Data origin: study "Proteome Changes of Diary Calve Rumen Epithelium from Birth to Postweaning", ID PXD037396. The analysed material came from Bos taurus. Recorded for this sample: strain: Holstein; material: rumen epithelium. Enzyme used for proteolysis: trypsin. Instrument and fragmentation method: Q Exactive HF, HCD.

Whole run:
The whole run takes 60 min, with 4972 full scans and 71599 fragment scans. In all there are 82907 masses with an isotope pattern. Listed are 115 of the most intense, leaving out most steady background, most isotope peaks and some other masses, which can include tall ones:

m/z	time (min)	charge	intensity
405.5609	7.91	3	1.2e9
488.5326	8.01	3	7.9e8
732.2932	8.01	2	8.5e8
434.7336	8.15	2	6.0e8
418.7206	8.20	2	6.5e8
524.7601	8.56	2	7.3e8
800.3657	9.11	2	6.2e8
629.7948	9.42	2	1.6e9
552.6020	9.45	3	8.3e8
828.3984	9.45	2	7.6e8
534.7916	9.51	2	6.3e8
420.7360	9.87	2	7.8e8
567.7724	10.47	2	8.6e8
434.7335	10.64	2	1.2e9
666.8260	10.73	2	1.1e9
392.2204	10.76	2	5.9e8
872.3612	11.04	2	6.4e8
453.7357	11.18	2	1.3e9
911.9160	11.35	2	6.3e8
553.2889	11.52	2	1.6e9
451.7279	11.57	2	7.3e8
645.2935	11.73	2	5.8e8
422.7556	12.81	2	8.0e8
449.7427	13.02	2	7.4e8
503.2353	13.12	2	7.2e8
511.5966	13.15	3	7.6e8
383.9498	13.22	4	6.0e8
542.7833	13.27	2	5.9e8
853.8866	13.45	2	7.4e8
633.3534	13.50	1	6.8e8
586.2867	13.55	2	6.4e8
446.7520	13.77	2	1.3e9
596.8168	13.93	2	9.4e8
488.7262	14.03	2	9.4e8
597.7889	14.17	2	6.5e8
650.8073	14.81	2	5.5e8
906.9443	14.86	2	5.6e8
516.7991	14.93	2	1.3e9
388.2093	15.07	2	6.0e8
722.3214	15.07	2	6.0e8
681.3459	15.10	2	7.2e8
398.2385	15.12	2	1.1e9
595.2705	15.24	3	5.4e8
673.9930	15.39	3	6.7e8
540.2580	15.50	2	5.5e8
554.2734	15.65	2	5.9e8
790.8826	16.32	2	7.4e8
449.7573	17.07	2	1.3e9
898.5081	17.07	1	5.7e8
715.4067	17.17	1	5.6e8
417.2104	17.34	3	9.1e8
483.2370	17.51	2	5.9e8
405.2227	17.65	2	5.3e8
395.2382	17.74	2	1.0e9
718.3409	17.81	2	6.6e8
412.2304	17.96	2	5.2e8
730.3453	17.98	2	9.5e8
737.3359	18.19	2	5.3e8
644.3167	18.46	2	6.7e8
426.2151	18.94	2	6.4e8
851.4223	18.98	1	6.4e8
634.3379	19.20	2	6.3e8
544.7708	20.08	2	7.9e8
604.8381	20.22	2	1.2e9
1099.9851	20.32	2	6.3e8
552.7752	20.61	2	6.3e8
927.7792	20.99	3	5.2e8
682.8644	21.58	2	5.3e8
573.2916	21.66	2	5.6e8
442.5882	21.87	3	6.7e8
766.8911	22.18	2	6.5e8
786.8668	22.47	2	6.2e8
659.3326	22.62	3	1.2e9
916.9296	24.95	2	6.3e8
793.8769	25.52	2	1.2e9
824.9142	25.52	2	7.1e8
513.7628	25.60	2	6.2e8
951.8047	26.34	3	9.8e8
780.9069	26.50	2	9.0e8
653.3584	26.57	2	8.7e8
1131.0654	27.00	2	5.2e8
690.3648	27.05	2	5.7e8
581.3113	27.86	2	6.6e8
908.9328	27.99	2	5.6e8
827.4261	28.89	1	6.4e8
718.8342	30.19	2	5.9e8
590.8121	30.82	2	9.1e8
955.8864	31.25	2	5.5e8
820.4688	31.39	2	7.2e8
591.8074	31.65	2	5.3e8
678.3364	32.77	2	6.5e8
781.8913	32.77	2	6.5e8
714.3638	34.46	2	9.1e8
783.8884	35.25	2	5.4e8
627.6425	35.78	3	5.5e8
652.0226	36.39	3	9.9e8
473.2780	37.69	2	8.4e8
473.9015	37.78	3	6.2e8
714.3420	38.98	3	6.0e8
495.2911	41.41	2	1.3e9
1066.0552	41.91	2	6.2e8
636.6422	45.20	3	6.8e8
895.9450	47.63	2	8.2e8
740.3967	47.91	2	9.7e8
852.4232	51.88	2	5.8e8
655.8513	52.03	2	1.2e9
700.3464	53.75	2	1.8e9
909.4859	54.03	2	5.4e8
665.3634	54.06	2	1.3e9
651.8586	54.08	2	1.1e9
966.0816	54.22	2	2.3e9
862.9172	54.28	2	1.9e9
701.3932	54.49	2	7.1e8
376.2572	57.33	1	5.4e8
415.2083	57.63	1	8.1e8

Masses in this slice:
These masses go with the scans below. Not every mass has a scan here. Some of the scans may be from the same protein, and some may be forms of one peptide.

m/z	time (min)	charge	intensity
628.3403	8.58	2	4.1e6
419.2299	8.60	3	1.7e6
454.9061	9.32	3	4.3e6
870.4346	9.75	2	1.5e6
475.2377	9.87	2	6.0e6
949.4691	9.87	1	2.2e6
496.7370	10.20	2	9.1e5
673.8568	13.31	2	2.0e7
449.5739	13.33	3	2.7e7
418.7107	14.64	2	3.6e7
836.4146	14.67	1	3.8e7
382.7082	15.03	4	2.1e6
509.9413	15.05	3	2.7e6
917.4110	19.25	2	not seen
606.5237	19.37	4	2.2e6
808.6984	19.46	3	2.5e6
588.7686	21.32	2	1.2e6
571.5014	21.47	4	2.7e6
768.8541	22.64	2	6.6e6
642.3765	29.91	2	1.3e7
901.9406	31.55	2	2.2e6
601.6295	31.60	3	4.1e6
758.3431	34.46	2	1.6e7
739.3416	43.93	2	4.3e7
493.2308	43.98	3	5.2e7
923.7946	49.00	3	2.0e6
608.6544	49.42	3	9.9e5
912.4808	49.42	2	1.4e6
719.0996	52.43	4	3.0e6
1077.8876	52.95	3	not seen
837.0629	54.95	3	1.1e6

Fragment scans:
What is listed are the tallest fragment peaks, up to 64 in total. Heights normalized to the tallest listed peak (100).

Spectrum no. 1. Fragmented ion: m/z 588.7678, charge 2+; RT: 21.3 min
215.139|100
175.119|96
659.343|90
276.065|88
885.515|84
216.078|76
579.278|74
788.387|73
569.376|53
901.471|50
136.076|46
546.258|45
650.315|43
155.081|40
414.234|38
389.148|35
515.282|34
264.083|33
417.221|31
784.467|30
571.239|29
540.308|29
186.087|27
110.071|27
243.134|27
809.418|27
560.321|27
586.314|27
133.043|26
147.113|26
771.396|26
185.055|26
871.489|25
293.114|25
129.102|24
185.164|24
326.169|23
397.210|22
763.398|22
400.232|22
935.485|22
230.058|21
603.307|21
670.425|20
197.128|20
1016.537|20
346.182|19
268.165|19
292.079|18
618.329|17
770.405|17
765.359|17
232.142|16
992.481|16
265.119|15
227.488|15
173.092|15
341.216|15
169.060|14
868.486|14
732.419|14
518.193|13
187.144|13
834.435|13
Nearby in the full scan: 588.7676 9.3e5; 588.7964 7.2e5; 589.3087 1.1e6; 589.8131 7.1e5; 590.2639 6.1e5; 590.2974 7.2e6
Fragment ions: y1 at 175.119; y2 at 232.142; y3 at 346.182; y4 at 417.221; y5 at 546.258; y6 at 659.343; y7 at 788.387; y8 at 901.471; b2 at 276.065; b3 at 389.148; b4 at 518.193; y5-NH3^2 at 265.119; a1 at 133.043
Putative IDs:
- C(cam)DLELEANGR | 0.99
Source protein: Protein-glutamine gamma-glutamyltransferase 2 (TGM2, P51176)
Likely co-fragmented peptide: EITALAPSTM(ox)K (2+, m/z 589.31): y1 at 147.113; b2 at 243.134; y5 at 579.278; y6 at 650.315; y7 at 763.398; y8 at 834.435; y9 at 935.485

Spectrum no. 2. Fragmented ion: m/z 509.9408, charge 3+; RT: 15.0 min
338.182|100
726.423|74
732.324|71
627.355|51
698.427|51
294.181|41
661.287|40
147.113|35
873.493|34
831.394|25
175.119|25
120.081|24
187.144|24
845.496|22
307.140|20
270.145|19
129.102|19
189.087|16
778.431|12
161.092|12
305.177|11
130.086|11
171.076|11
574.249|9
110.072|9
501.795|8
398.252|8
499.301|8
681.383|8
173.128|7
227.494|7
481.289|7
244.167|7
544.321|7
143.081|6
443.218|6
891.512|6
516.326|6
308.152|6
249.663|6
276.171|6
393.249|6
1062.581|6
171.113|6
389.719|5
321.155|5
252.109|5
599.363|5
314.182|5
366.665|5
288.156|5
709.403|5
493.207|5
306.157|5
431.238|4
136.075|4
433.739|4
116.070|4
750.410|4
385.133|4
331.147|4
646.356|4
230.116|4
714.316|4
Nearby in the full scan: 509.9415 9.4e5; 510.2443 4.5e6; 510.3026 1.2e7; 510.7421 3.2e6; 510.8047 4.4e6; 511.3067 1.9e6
Fragment ions: y1 at 175.119; y3 at 431.238; y4 at 544.321; y5 at 681.383; y6 at 778.431; y6^2 at 389.719; y7 at 891.512; y9 at 1062.581; a2 at 187.144; immonium H at 110.072
Putative IDs:
- TINHGNLPHLQQR | 0.90
Source protein: V-set and immunoglobulin domain containing 8 (VSIG8, E1BBP5)
Likely co-fragmented peptide: RLQTQVFK (2+, m/z 510.31): y1 at 147.113; y2 at 294.181; y3 at 393.249; b3 at 398.252; b4 at 499.301; b5 at 627.355; b6 at 726.423; y6 at 750.410; b7 at 873.493

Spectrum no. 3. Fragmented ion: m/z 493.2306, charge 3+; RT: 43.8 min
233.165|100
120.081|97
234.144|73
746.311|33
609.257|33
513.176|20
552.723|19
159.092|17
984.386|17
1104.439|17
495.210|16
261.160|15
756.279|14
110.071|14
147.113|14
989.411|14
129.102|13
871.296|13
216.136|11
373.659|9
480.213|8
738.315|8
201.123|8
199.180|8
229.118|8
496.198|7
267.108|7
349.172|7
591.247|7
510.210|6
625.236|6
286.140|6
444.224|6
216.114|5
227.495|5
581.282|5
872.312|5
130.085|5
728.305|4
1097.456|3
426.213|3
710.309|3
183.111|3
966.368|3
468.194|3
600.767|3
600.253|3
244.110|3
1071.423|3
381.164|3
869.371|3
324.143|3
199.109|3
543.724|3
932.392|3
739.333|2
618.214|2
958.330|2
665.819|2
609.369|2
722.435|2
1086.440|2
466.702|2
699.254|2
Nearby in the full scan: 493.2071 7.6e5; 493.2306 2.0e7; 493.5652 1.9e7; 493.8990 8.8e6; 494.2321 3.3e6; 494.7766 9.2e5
Fragment ions: y1 at 147.113; y2 at 234.144; y3 at 349.172; y4 at 480.213; y5 at 609.257; y6 at 746.311; y6^2 at 373.659; y7 at 932.392; y7^2 at 466.702; y8 at 989.411; y8^2 at 495.210; y9 at 1104.439; y9^2 at 552.723; b2 at 261.160; y1-H2O at 129.102; y1-NH3 at 130.085; y2-H2O at 216.136; y5-H2O at 591.247; y6-H2O at 728.305; y9-H2O at 1086.440; y9-H2O^2 at 543.724; y10-H2O^2 at 600.253; b7-H2O^2 at 426.213; a2 at 233.165; int. LD-CO at 201.123; int. GW-CO at 216.114; int. LD at 229.118; int. GW at 244.110; int. HE at 267.108; int. LDG at 286.140; int. WH at 324.143; int. GWH at 381.164; int. GWHE at 510.210; int. HEMD at 513.176; immonium H at 110.071; immonium F at 120.081; immonium W at 159.092
Putative IDs:
- FILDGWHEMDSK | 0.99
Source protein: Hydroxyacyl-coenzyme A dehydrogenase, mitochondrial (HADH, F1N338)

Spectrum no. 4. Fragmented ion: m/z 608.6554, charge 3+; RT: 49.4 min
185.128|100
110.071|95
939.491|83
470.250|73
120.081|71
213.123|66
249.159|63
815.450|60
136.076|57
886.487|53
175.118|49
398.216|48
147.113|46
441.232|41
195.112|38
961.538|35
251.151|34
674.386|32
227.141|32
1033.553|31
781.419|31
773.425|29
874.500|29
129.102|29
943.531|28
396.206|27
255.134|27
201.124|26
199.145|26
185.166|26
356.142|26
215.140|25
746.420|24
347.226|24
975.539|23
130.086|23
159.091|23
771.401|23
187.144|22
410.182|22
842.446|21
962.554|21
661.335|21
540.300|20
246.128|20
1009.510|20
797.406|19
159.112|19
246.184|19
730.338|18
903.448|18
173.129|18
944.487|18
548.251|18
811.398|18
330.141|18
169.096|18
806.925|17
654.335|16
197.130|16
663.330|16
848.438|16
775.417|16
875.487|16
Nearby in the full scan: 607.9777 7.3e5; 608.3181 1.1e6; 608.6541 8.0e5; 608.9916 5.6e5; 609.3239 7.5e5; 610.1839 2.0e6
Fragment ions: y1 at 147.113; y2 at 246.184; y3 at 347.226; y7 at 815.450; y8 at 886.487; y9 at 1033.553; b2 at 213.123; b4 at 441.232; b5 at 540.300; b7^2 at 396.206; b9 at 1009.510; y1-H2O at 129.102; y1-NH3 at 130.086; b2-H2O at 195.112; a2 at 185.128; int. PEE at 356.142; immonium H at 110.071; immonium F at 120.081
Putative IDs:
- (+26)-VSLDVNHFAPEELTVK | 0.90
Source protein: Heat shock protein beta-1 (HSPB1, Q3T149)

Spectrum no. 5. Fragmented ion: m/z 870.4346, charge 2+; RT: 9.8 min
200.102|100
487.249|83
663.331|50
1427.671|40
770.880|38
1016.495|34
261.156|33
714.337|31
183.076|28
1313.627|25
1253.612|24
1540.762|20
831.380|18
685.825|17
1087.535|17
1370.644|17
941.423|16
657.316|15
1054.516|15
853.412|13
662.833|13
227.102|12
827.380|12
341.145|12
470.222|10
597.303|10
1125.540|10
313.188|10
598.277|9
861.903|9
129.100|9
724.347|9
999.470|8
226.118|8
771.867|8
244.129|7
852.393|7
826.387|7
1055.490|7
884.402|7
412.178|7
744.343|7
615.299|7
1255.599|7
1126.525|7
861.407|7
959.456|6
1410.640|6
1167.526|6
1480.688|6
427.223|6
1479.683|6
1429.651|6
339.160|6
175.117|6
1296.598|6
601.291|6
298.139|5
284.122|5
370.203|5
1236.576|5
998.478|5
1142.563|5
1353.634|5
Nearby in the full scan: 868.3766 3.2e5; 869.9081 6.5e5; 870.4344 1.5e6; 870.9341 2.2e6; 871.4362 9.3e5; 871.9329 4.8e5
Fragment ions: y2 at 261.156; y4 at 487.249; y5 at 615.299; y6 at 744.343; y7 at 831.380; y8 at 959.456; y9 at 1016.495; y10 at 1087.535; y12 at 1313.627; y12^2 at 657.316; y13 at 1370.644; y13^2 at 685.825; y14 at 1427.671; y14^2 at 714.337; y15 at 1540.762; y15^2 at 770.880; b2 at 200.102; b3 at 313.188; b4 at 370.203; b5 at 427.223; b8 at 724.347; b12 at 1125.540; b13 at 1253.612; b15 at 1479.683; y1-H2O at 129.100; y2-NH3 at 244.129; y4-NH3 at 470.222; y5-H2O at 597.303; y5-NH3 at 598.277; y9-H2O at 998.478; y9-NH3 at 999.470; y12-NH3 at 1296.598; y13-NH3 at 1353.634; y14-NH3 at 1410.640; y16-NH3^2 at 826.387; b2-NH3 at 183.076; b13-NH3 at 1236.576; precursor-H2O^2 at 861.407; precursor-NH3^2 at 861.903; int. QP at 226.118; int. PE at 227.102; int. GPE at 284.122; int. PEA at 298.139; int. PEN at 341.145; b15+i at 1480.688
Putative IDs:
- AQLGGPEAGKSEQPENK | 0.99
Source protein: Heat shock protein beta-1 (HSPB1, Q3T149)

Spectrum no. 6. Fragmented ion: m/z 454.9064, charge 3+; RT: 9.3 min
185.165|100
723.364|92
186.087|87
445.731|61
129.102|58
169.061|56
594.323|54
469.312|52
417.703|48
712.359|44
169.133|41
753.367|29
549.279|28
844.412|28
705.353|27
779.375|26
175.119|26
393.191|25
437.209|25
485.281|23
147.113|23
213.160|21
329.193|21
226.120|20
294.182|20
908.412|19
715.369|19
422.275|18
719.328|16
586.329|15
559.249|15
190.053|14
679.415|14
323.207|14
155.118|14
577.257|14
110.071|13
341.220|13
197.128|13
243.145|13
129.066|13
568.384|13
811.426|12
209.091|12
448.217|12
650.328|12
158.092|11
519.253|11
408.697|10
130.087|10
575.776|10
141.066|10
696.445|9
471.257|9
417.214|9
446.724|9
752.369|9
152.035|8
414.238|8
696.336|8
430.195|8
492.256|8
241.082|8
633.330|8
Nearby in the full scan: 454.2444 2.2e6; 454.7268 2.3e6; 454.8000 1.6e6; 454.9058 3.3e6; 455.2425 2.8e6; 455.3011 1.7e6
Fragment ions: y1 at 175.119; y3 at 393.191; y4 at 492.256; y5 at 549.279; y6 at 650.328; y7 at 779.375; y8 at 908.412; y10^2 at 575.776; y11^3 at 417.214; b2 at 213.160; y1-NH3 at 158.092; y3-CH4SO at 329.193; y5-CH4SO at 485.281; y6-CH4SO at 586.329; y7-CH4SO at 715.369; y8-CH4SO at 844.412; a2 at 185.165
Putative IDs:
- LVNKEETGVAM(ox)R | 0.99
Source protein: Protein-glutamine gamma-glutamyltransferase 2 (TGM2, P51176)

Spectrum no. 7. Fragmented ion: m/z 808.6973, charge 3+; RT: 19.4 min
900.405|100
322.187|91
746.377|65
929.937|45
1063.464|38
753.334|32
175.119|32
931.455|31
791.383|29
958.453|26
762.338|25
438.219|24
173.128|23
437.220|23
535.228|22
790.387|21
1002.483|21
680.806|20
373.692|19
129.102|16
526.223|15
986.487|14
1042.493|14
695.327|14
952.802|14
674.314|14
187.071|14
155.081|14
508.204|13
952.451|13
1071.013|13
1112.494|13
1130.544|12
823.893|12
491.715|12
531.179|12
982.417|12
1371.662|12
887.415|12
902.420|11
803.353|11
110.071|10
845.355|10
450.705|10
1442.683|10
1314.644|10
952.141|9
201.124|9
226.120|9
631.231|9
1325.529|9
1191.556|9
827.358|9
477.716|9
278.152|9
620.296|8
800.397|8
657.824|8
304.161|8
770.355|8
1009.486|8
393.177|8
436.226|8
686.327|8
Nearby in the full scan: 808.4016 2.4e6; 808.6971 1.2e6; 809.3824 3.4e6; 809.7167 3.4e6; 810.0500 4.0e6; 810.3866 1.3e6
Fragment ions: y1 at 175.119; y2 at 304.161; y6 at 674.314; y7 at 803.353; y8 at 900.405; y8^2 at 450.705; y9 at 1063.464; y10 at 1191.556; b5 at 631.231; b7 at 845.355; b8 at 982.417; b8^2 at 491.715; b9^2 at 535.228; b11^2 at 680.806; b12^2 at 762.338; y7-H2O^2 at 393.177; b7-H2O at 827.358; b9-H2O^2 at 526.223; b12-H2O^2 at 753.334; immonium H at 110.071
Putative IDs:
- DDREDITHSYKYPEGSPEER picked at isotope +1 | 0.99
Source protein: Protein-glutamine gamma-glutamyltransferase 2 (TGM2, P51176)

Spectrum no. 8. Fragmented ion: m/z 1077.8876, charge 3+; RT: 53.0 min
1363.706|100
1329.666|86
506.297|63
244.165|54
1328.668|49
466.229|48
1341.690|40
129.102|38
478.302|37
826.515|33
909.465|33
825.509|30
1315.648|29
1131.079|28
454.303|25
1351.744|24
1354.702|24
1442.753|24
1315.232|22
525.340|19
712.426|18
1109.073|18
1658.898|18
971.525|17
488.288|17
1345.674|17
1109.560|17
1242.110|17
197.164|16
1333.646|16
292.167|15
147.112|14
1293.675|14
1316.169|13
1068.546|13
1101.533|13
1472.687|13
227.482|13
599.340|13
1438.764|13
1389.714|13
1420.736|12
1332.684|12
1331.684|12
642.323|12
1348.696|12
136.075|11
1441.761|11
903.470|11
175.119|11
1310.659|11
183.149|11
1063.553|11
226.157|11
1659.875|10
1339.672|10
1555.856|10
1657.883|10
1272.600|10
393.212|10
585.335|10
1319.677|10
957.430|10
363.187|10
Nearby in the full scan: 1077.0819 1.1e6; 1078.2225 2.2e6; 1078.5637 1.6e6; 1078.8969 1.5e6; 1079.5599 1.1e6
Fragment ions: none made
Putative IDs: none found

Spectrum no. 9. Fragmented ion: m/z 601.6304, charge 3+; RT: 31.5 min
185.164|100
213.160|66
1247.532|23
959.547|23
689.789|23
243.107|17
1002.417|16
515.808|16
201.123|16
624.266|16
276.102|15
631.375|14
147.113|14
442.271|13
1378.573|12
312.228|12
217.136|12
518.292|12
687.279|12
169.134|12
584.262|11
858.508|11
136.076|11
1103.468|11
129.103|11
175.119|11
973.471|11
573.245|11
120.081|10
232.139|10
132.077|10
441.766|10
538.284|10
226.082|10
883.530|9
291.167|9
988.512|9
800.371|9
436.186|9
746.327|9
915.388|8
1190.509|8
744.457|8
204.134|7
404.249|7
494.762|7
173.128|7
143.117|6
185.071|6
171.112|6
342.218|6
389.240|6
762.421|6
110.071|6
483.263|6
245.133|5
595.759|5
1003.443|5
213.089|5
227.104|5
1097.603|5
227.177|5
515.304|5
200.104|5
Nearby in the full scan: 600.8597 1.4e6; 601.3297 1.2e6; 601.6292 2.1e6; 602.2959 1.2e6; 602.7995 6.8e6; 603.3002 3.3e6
Fragment ions: y1 at 147.113; y3 at 436.186; y4 at 573.245; y6 at 800.371; y9 at 1103.468; y10 at 1190.509; y10^2 at 595.759; y11 at 1247.532; y11^2 at 624.266; y12 at 1378.573; y12^2 at 689.789; y13^2 at 746.327; b2 at 213.160; b3 at 312.228; y1-H2O at 129.103; a2 at 185.164; int. LM-CO at 217.136; int. LM at 245.133; int. MGS at 276.102; immonium H at 110.071
Putative IDs:
- VIVLMGSTSDLNHC(cam)EK | 0.99
Source protein: Phosphoribosylaminoimidazole carboxylase (PAICS, F1MN04)

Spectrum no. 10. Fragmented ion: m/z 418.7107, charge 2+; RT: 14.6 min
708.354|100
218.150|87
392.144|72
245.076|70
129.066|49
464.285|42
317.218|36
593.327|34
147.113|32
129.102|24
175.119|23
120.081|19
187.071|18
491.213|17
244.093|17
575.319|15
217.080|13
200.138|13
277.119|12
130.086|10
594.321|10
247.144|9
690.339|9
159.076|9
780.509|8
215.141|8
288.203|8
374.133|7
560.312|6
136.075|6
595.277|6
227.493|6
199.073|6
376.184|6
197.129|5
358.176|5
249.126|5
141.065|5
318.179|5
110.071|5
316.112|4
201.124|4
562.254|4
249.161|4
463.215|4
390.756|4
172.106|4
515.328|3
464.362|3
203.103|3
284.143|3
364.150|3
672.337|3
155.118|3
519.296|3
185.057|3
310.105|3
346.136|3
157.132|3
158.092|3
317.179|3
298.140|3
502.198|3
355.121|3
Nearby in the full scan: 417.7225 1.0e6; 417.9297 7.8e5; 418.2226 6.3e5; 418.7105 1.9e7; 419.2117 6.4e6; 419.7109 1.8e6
Fragment ions: y1 at 147.113; y2 at 218.150; y3 at 317.218; y4 at 464.285; y5 at 593.327; y6 at 708.354; b2 at 129.066; b3 at 244.093; y1-H2O at 129.102; y1-NH3 at 130.086; y2-H2O at 200.138; y2-NH3 at 201.124; y5-H2O at 575.319; y6-H2O at 690.339; b4-H2O at 355.121; b5-H2O at 502.198; int. AD-CO at 159.076; int. AD at 187.071; int. DE-CO at 217.080; int. DE at 245.076; int. FV at 247.144; int. EF at 277.119; int. ADE at 316.112; int. FVA at 318.179; int. EFV-H2O at 358.176; int. DEF-H2O at 374.133; int. EFV at 376.184; int. DEF at 392.144; int. DEFV at 491.213; immonium F at 120.081
Putative IDs:
- GADEFVAK | 0.99
Source protein: Hydroxyacyl-coenzyme A dehydrogenase, mitochondrial (HADH, F1N338)

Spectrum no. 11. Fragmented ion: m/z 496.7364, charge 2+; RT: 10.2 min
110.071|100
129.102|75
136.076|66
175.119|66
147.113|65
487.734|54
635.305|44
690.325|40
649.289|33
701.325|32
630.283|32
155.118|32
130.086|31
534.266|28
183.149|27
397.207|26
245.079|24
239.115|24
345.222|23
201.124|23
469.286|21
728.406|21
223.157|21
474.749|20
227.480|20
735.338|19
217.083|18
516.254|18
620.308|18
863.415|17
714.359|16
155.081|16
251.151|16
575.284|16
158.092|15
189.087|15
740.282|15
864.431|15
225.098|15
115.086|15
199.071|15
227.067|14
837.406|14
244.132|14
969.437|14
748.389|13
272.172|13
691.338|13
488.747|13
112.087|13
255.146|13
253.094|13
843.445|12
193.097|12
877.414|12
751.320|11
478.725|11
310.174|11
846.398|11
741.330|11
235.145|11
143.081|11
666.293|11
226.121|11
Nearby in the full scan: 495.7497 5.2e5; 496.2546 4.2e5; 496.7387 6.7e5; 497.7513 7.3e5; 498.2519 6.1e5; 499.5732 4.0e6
Fragment ions: y1 at 147.113; y2 at 310.174; y3 at 397.207; y4 at 534.266; y5 at 635.305; y6 at 748.389; y7 at 863.415; b2 at 245.079; y1-H2O at 129.102; y1-NH3 at 130.086; y4-H2O at 516.254; y7-NH3 at 846.398; b2-H2O at 227.067; a2 at 217.083; precursor-H2O^2 at 487.734; immonium H at 110.071; immonium Y at 136.076
Putative IDs:
- EDITHSYK | 0.99
Source protein: Protein-glutamine gamma-glutamyltransferase 2 (TGM2, P51176)

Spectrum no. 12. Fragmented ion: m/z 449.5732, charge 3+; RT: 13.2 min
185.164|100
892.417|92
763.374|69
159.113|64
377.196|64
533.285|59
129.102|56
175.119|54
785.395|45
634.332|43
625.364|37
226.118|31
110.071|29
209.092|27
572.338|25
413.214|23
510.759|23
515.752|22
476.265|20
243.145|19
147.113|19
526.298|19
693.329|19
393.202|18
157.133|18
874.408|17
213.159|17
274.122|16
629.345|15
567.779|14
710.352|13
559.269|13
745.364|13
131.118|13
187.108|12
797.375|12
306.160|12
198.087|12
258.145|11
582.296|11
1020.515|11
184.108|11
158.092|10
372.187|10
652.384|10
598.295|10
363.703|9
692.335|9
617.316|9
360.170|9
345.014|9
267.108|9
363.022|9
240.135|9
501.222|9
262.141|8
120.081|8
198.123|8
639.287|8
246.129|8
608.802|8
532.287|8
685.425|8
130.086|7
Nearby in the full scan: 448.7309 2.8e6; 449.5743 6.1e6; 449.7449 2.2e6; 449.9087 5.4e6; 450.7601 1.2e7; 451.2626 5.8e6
Compared with scan 6, this peptide measures about 16.00 Da lighter. The peaks in common include scan 6's b2 and y1. Shifted by that mass: scan 6's y3 to 377.196, y4 to 476.265, y5 to 533.285, y6 to 634.332, y7 to 763.374.
Fragment ions: y1 at 175.119; y2 at 306.160; y3 at 377.196; y4 at 476.265; y5 at 533.285; y6 at 634.332; y7 at 763.374; y8 at 892.417; y9 at 1020.515; y9^2 at 510.759; y10^2 at 567.779; y11^2 at 617.316; b2 at 213.159; y1-NH3 at 158.092; y3-NH3 at 360.170; y7-H2O at 745.364; y8-H2O at 874.408; y10-NH3^2 at 559.269; y11-NH3^2 at 608.802; a2 at 185.164; int. KE-H2O at 240.135; int. NK at 243.145; int. KE at 258.145; int. NKE at 372.187
Putative IDs:
- LVNKEETGVAMR | 0.99
Source protein: Protein-glutamine gamma-glutamyltransferase 2 (TGM2, P51176)
Likely co-fragmented peptide: LC(cam)VLHEK (2+, m/z 449.74): y1 at 147.113; b2 at 274.122; y3 at 413.214; y4 at 526.298; y5 at 625.364; y6 at 785.395

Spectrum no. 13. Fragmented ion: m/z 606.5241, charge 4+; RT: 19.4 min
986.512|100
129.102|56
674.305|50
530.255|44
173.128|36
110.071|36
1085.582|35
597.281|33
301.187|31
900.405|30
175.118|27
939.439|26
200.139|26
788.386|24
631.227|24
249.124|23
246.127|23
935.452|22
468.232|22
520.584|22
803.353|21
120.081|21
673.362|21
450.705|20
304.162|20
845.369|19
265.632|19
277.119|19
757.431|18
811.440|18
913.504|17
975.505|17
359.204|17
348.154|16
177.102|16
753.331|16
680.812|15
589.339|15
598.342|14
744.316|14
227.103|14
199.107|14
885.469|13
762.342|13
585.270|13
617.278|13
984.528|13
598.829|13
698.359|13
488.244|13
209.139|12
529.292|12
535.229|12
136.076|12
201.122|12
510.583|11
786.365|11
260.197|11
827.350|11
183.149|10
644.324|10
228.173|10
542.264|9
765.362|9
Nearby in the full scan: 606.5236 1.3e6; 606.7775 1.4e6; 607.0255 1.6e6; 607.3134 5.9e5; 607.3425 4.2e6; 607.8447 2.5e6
Fragment ions: y1 at 175.118; y2 at 304.162; y4 at 530.255; y4^2 at 265.632; y6 at 674.305; y7 at 803.353; y8 at 900.405; y8^2 at 450.705; b5 at 631.227; b6 at 744.316; b7 at 845.369; b9^2 at 535.229; b11^2 at 680.812; b12^2 at 762.342; b7-H2O at 827.350; b12-H2O^2 at 753.331; int. SYKY at 542.264; immonium H at 110.071; immonium Y at 136.076
Putative IDs:
- DDREDITHSYKYPEGSPEER | 0.99
Source protein: Protein-glutamine gamma-glutamyltransferase 2 (TGM2, P51176)
Likely co-fragmented peptide: KVTQLDLDGPK (2+, m/z 607.34): y3 at 301.187; y6 at 644.324; y8 at 885.469; b8 at 913.504; y9 at 986.512; y10 at 1085.582

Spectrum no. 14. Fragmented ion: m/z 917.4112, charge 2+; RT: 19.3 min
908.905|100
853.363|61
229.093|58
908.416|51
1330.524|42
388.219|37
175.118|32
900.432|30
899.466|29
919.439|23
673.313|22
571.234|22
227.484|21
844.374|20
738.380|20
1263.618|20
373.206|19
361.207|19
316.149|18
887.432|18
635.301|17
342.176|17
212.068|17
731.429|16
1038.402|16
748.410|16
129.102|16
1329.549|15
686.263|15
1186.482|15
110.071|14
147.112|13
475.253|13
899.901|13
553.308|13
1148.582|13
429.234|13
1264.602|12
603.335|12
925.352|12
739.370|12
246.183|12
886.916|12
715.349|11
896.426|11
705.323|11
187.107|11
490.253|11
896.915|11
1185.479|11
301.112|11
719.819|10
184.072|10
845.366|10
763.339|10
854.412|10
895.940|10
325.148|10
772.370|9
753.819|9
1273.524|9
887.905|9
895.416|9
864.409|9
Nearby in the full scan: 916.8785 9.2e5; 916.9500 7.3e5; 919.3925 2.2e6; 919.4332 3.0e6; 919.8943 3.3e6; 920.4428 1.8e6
Fragment ions: y1 at 147.112; y6 at 748.410; y9 at 1148.582; y10 at 1263.618; b5 at 571.234; b6 at 686.263; b14^2 at 844.374; b13-H2O^2 at 753.819; precursor-H2O^2 at 908.416; precursor-NH3^2 at 908.905; immonium H at 110.071
Putative IDs:
- C(pyrocam)VGRDDREDITHSYK | 0.35
Source protein: Protein-glutamine gamma-glutamyltransferase 2 (TGM2, P51176), if the peptide is right

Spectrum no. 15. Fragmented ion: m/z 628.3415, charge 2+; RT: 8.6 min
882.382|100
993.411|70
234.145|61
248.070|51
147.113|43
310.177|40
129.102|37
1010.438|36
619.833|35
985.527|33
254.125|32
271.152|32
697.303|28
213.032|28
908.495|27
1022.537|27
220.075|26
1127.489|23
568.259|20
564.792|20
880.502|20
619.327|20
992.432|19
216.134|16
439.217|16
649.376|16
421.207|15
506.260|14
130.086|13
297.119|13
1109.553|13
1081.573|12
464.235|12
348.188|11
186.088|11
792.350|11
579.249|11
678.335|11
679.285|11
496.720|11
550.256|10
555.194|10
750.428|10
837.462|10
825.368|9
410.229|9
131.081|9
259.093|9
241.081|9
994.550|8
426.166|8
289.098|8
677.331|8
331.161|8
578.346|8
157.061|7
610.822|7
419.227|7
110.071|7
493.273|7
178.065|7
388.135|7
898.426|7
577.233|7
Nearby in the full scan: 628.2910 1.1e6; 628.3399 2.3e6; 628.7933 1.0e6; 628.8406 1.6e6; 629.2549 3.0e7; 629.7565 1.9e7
Fragment ions: y1 at 147.113; y2 at 234.145; y3 at 348.188; y4 at 419.227; y5 at 506.260; y7 at 678.335; y10 at 985.527; y10^2 at 493.273; b2 at 271.152; b5 at 578.346; b6 at 649.376; b7 at 750.428; b8 at 837.462; b9 at 908.495; b10 at 1022.537; b11 at 1109.553; y1-H2O at 129.102; y1-NH3 at 130.086; y2-H2O at 216.134; y3-NH3 at 331.161; b2-NH3 at 254.125; b8-H2O^2 at 410.229; a9 at 880.502; a10 at 994.550; a11 at 1081.573; precursor-H2O^2 at 619.327; precursor-NH3^2 at 619.833
Putative IDs:
- NRPPLATSANSK | 0.99
Source protein: Thymopoietin (TMPO, F1MCA8)
Likely co-fragmented peptide: SC(cam)QGQEEEYK (2+, m/z 629.26): b2 at 248.070; y2 at 310.177; y3 at 439.217; y4 at 568.259; y5 at 697.303; y6 at 825.368; y7 at 882.382; y8 at 1010.438

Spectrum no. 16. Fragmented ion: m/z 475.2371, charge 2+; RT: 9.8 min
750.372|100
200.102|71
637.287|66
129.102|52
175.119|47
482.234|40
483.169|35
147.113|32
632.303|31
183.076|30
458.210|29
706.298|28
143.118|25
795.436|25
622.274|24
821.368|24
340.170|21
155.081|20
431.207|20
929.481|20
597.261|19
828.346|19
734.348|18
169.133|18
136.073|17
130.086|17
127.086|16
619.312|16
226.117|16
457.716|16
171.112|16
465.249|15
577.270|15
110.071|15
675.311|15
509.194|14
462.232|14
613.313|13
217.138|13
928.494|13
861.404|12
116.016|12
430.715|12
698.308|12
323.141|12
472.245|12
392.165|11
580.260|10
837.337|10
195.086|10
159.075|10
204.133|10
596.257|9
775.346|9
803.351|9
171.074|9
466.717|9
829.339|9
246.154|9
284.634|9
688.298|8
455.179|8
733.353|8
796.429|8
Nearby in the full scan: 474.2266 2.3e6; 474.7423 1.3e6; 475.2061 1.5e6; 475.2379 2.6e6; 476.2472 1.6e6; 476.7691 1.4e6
Relative to scan 5, this peptide measures about 790.40 Da lighter. Shared peaks include scan 5's b2. Moved by the same mass: that scan's y13 to 580.260 (y6 here), y14 to 637.287 (y7 here), y15 to 750.372 (y8 here).
Fragment ions: y1 at 147.113; y2 at 204.133; y6 at 580.260; y7 at 637.287; y8 at 750.372; b2 at 200.102; b7 at 675.311; b9 at 803.351; y1-H2O at 129.102; y1-NH3 at 130.086; y8-NH3 at 733.353; y9-NH3 at 861.404; y9-H2O^2 at 430.715; y9-NH3^2 at 431.207; b2-NH3 at 183.076; precursor-NH3^2 at 466.717
Putative IDs:
- AQLGGPEAGK with a sodium ion in place of a proton (+21.982 Da) (unlocalised) | 0.90
Source protein: Heat shock protein beta-1 (HSPB1, Q3T149)

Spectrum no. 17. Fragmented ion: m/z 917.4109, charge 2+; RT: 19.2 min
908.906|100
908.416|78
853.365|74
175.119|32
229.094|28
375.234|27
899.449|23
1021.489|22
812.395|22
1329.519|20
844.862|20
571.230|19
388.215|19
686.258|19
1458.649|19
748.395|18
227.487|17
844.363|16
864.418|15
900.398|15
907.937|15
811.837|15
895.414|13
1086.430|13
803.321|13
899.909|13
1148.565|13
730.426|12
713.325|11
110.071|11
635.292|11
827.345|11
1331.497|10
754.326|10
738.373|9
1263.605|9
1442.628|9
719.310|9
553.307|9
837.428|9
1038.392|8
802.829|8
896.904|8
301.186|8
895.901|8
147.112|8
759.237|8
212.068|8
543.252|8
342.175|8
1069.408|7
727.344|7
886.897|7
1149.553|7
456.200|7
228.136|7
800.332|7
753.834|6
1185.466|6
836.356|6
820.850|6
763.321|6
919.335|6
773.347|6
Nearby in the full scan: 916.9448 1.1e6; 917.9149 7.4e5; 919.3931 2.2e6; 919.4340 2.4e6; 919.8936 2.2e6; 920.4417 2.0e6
Fragment ions: y1 at 147.112; y6 at 748.395; y9 at 1148.565; y10 at 1263.605; b4 at 456.200; b5 at 571.230; b6 at 686.258; b9 at 1086.430; b12^2 at 719.310; b14^2 at 844.363; b9-NH3 at 1069.408; b13-H2O^2 at 753.834; b13-NH3^2 at 754.326; precursor-H2O^2 at 908.416; precursor-NH3^2 at 908.906; immonium H at 110.071; b14^2+i at 844.862
Putative IDs:
- C(pyrocam)VGRDDREDITHSYK | 0.35
Source protein: Protein-glutamine gamma-glutamyltransferase 2 (TGM2, P51176), if the peptide is right

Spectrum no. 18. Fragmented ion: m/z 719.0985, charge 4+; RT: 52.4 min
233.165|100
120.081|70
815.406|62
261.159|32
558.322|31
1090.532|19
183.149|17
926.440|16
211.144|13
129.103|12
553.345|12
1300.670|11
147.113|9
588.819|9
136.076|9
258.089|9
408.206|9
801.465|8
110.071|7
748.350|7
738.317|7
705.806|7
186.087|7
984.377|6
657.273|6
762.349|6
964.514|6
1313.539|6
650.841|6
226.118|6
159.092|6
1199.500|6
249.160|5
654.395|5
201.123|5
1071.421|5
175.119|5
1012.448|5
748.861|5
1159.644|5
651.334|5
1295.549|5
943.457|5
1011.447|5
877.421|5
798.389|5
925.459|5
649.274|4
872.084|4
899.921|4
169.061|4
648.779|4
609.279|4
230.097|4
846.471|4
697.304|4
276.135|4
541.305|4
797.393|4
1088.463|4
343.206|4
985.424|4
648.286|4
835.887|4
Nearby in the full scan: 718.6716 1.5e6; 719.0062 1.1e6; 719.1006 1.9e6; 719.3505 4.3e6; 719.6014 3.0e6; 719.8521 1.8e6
Fragment ions: y1 at 147.113; y5 at 558.322; y7 at 815.406; y7^2 at 408.206; y8 at 943.457; y9 at 1090.532; y11 at 1300.670; y11^2 at 650.841; b2 at 261.159; b14^2 at 835.887; y1-H2O at 129.103; y7-H2O at 797.393; y8-H2O at 925.459; y8-NH3 at 926.440; a2 at 233.165; int. PL-CO at 183.149; int. SL at 201.123; int. PL at 211.144; int. QP at 226.118; int. PC(cam)-CO at 230.097; int. PC(cam) at 258.089; int. FQ at 276.135; immonium H at 110.071; immonium F at 120.081; immonium W at 159.092
Putative IDs:
- FILDGWHEMDSKNPLFQPC(cam)PSLNK | 0.90
Source protein: Hydroxyacyl-coenzyme A dehydrogenase, mitochondrial (HADH, F1N338)

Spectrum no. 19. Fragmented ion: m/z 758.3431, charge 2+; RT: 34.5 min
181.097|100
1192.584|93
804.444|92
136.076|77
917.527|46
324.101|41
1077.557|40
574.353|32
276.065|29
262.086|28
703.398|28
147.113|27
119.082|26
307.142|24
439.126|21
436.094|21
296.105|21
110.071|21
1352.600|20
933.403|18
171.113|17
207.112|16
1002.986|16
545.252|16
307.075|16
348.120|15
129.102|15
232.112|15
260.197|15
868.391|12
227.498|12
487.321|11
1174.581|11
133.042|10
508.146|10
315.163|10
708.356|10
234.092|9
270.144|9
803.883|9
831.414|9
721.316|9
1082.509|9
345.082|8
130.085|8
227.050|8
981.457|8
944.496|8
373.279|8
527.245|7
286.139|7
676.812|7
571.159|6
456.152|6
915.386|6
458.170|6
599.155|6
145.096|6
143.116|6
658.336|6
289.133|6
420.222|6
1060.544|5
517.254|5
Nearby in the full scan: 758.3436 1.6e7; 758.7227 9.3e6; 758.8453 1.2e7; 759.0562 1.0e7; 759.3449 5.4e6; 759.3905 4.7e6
Fragment ions: y1 at 147.113; y2 at 260.197; y3 at 373.279; y4 at 487.321; y5 at 574.353; y6 at 703.398; y7 at 804.444; y8 at 917.527; y9 at 1077.557; y10 at 1192.584; y11^2 at 676.812; b2 at 324.101; b3 at 439.126; b4 at 599.155; y1-H2O at 129.102; y1-NH3 at 130.085; y10-H2O at 1174.581; a2 at 296.105; a4 at 571.159; int. C(cam)D at 276.065; int. SNL at 315.163; int. C(cam)DC(cam) at 436.094; immonium C(cam) at 133.042; immonium Y at 136.076
Putative IDs:
- YC(cam)DC(cam)LTESNLIK | 0.99
Source protein: Protein-glutamine gamma-glutamyltransferase 2 (TGM2, P51176)

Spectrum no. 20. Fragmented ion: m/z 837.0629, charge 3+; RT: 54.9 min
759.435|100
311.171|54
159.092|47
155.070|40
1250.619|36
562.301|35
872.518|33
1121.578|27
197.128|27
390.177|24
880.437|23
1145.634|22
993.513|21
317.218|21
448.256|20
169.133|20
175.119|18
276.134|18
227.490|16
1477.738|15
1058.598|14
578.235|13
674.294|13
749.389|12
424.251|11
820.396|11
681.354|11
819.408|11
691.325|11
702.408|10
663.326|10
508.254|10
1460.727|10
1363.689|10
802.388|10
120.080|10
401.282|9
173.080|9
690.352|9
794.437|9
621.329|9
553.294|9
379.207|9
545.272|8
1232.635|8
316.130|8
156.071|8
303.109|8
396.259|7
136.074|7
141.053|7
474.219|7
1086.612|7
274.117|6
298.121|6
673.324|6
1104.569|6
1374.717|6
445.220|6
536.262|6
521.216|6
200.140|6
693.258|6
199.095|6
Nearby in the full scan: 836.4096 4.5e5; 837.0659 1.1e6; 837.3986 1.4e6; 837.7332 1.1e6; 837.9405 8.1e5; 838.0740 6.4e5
Fragment ions: y1 at 175.119; y3 at 401.282; y6 at 702.408; y7 at 759.435; y8 at 872.518; y9 at 1058.598; y10 at 1145.634; b5 at 693.258; a2 at 274.117; int. SPM-H2O at 298.121; int. SPM at 316.130; immonium Y at 136.074; immonium W at 159.092
Putative IDs:
- WDNNYADGISPMSWIGSVDILR | 0.90
Source protein: Protein-glutamine gamma-glutamyltransferase 2 (TGM2, P51176)

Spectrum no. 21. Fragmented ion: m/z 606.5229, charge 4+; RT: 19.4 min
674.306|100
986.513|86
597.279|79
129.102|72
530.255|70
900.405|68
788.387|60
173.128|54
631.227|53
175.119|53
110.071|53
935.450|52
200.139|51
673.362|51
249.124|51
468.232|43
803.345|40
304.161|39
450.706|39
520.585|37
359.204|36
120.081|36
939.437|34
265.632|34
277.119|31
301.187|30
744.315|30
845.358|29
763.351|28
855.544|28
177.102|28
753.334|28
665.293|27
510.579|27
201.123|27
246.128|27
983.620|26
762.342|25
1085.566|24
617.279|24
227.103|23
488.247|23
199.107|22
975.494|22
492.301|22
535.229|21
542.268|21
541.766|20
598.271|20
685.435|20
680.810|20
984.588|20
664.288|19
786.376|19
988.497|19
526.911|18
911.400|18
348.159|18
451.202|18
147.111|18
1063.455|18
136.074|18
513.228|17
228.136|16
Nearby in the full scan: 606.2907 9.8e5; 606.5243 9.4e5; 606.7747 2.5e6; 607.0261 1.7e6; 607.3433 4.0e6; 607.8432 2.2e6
The same precursor as scan 13 and at about the same time. The peaks in common include that scan's y1, y2, y4, y4^2, y6, y7, y8 and y8^2.
Fragment ions: y1 at 175.119; y2 at 304.161; y4 at 530.255; y4^2 at 265.632; y5 at 617.279; y6 at 674.306; y7 at 803.345; y8 at 900.405; y8^2 at 450.706; y9 at 1063.455; y13^3 at 526.911; b5 at 631.227; b6 at 744.315; b7 at 845.358; b9^2 at 535.229; b11^2 at 680.810; b12^2 at 762.342; b17^3 at 664.288; y4-NH3 at 513.228; b12-H2O^2 at 753.334; immonium H at 110.071; immonium Y at 136.074
Putative IDs:
- DDREDITHSYKYPEGSPEER | 0.99
Source protein: Protein-glutamine gamma-glutamyltransferase 2 (TGM2, P51176)

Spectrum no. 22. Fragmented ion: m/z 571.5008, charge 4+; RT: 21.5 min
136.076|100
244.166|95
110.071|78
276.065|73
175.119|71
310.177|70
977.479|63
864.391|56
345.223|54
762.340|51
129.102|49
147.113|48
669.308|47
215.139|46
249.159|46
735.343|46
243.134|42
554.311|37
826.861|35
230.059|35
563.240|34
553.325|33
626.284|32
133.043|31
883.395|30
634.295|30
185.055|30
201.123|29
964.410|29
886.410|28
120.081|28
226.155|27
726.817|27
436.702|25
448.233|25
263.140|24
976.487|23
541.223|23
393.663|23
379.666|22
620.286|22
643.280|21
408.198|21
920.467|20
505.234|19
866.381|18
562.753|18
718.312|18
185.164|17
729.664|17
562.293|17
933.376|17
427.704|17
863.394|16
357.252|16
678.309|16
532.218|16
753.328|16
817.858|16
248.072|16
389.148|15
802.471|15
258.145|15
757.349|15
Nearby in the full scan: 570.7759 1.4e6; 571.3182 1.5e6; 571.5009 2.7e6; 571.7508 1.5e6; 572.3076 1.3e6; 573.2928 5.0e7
Compared with scan 1, this peptide measures about 1106.45 Da heavier. The peaks in common include that scan's b2, b3 and y1.
Fragment ions: y1 at 175.119; y3 at 448.233; y5 at 634.295; y6 at 735.343; y7^2 at 436.702; y8^2 at 505.234; y9^2 at 562.753; y11^2 at 669.308; y12^2 at 726.817; y13^2 at 762.340; y14^2 at 826.861; y15^2 at 883.395; b2 at 276.065; b3 at 389.148; y6-NH3 at 718.312; y7-H2O^2 at 427.704; y13-H2O^2 at 753.328; y14-H2O^2 at 817.858; a1 at 133.043; a2 at 248.072; immonium H at 110.071
Putative IDs:
- C(cam)DLELEAN(deam)GRDHHTADLC(cam)R | 0.98
Source protein: Protein-glutamine gamma-glutamyltransferase 2 (TGM2, P51176)

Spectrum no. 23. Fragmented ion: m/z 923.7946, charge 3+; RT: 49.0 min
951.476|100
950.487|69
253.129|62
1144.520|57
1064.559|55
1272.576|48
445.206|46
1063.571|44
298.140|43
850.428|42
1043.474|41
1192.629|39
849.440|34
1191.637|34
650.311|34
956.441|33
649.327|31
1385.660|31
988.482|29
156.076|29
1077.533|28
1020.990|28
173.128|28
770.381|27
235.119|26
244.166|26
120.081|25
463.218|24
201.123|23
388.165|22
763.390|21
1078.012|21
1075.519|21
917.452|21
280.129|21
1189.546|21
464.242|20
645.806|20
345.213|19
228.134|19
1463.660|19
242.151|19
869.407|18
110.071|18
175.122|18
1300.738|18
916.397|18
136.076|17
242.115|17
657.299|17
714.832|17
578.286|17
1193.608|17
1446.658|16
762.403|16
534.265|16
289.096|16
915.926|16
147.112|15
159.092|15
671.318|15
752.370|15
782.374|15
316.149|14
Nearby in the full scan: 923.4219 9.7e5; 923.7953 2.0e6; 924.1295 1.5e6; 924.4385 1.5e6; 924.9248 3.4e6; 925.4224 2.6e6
Fragment ions: y1 at 175.122; y4 at 464.242; y5 at 578.286; y6 at 649.327; y7 at 762.403; y8 at 849.440; y9 at 950.487; y10 at 1063.571; y11 at 1191.637; b6 at 657.299; b7 at 770.381; b8 at 917.452; b9 at 988.482; b10 at 1075.519; b11 at 1189.546; b12^2 at 645.806; b7-H2O at 752.370; b12-H2O at 1272.576; b14-H2O at 1446.658; b18-H2O^2 at 951.476; immonium H at 110.071; immonium F at 120.081
Putative IDs:
- FAAEHTIFASNTSSLQITSLANSTTR picked at isotope +1 | 0.30
- FAAEHTIFASNTSSLQITSLAN(deam)STTR | 0.20
- FAAEHTIFASNTSSLQ(deam)ITSLANSTTR | 0.15
Source protein: Hydroxyacyl-coenzyme A dehydrogenase, mitochondrial (HADH, F1N338), if the peptide is right

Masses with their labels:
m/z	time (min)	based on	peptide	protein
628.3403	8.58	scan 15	NRPPLATSANSK	TMPO
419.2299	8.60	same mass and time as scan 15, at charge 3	NRPPLATSANSK	TMPO
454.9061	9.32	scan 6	LVNKEETGVAM(ox)R	TGM2
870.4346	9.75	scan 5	AQLGGPEAGKSEQPENK	HSPB1
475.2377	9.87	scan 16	AQLGGPEAGK with a sodium ion in place of a proton (+21.982 Da) (unlocalised)	HSPB1
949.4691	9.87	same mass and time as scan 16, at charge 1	AQLGGPEAGK with a sodium ion in place of a proton (+21.982 Da) (unlocalised)	HSPB1
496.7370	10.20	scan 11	EDITHSYK	TGM2
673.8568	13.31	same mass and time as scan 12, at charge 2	LVNKEETGVAMR	TGM2
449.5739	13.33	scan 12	LVNKEETGVAMR	TGM2
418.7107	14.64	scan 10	GADEFVAK	HADH
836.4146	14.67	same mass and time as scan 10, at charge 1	GADEFVAK	HADH
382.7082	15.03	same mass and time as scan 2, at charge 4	TINHGNLPHLQQR	VSIG8
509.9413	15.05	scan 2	TINHGNLPHLQQR	VSIG8
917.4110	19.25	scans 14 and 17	C(pyrocam)VGRDDREDITHSYK (only a guess)	TGM2, if the peptide is right
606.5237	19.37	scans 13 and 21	DDREDITHSYKYPEGSPEER	TGM2
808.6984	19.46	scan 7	DDREDITHSYKYPEGSPEER picked at isotope +1	TGM2
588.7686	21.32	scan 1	C(cam)DLELEANGR	TGM2
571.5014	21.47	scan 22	C(cam)DLELEAN(deam)GRDHHTADLC(cam)R	TGM2
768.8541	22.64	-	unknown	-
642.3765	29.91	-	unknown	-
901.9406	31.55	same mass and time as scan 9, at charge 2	VIVLMGSTSDLNHC(cam)EK	PAICS
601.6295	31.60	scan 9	VIVLMGSTSDLNHC(cam)EK	PAICS
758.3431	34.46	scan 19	YC(cam)DC(cam)LTESNLIK	TGM2
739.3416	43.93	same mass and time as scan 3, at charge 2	FILDGWHEMDSK	HADH
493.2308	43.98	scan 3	FILDGWHEMDSK	HADH
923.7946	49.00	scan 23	FAAEHTIFASNTSSLQITSLANSTTR picked at isotope +1 (only a guess)	HADH, if the peptide is right
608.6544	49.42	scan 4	(+26)-VSLDVNHFAPEELTVK	HSPB1
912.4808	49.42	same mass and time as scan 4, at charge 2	(+26)-VSLDVNHFAPEELTVK	HSPB1
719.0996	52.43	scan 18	FILDGWHEMDSKNPLFQPC(cam)PSLNK	HADH
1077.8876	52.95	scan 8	unknown	-
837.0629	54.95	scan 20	WDNNYADGISPMSWIGSVDILR	TGM2

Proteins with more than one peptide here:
- Scans 1, 6, 7, 11, 12, 13, 19, 20, 21 and 22: 7 peptides of Protein-glutamine gamma-glutamyltransferase 2 (TGM2, P51176). These scans cover residues 10-28, 241-262, 434-453, 465-476 and 551-562 of its 687 residues. Scans 14 and 17 may belong here too.
- Scans 3, 10 and 18: 3 peptides of Hydroxyacyl-coenzyme A dehydrogenase, mitochondrial (HADH, F1N338). These scans cover residues 88-95 and 272-295 of its 314 residues. Scan 23 may belong here too.
- Scans 4, 5 and 16: 3 peptides of Heat shock protein beta-1 (HSPB1, Q3T149). These scans cover residues 93-108 and 185-201 of its 201 residues.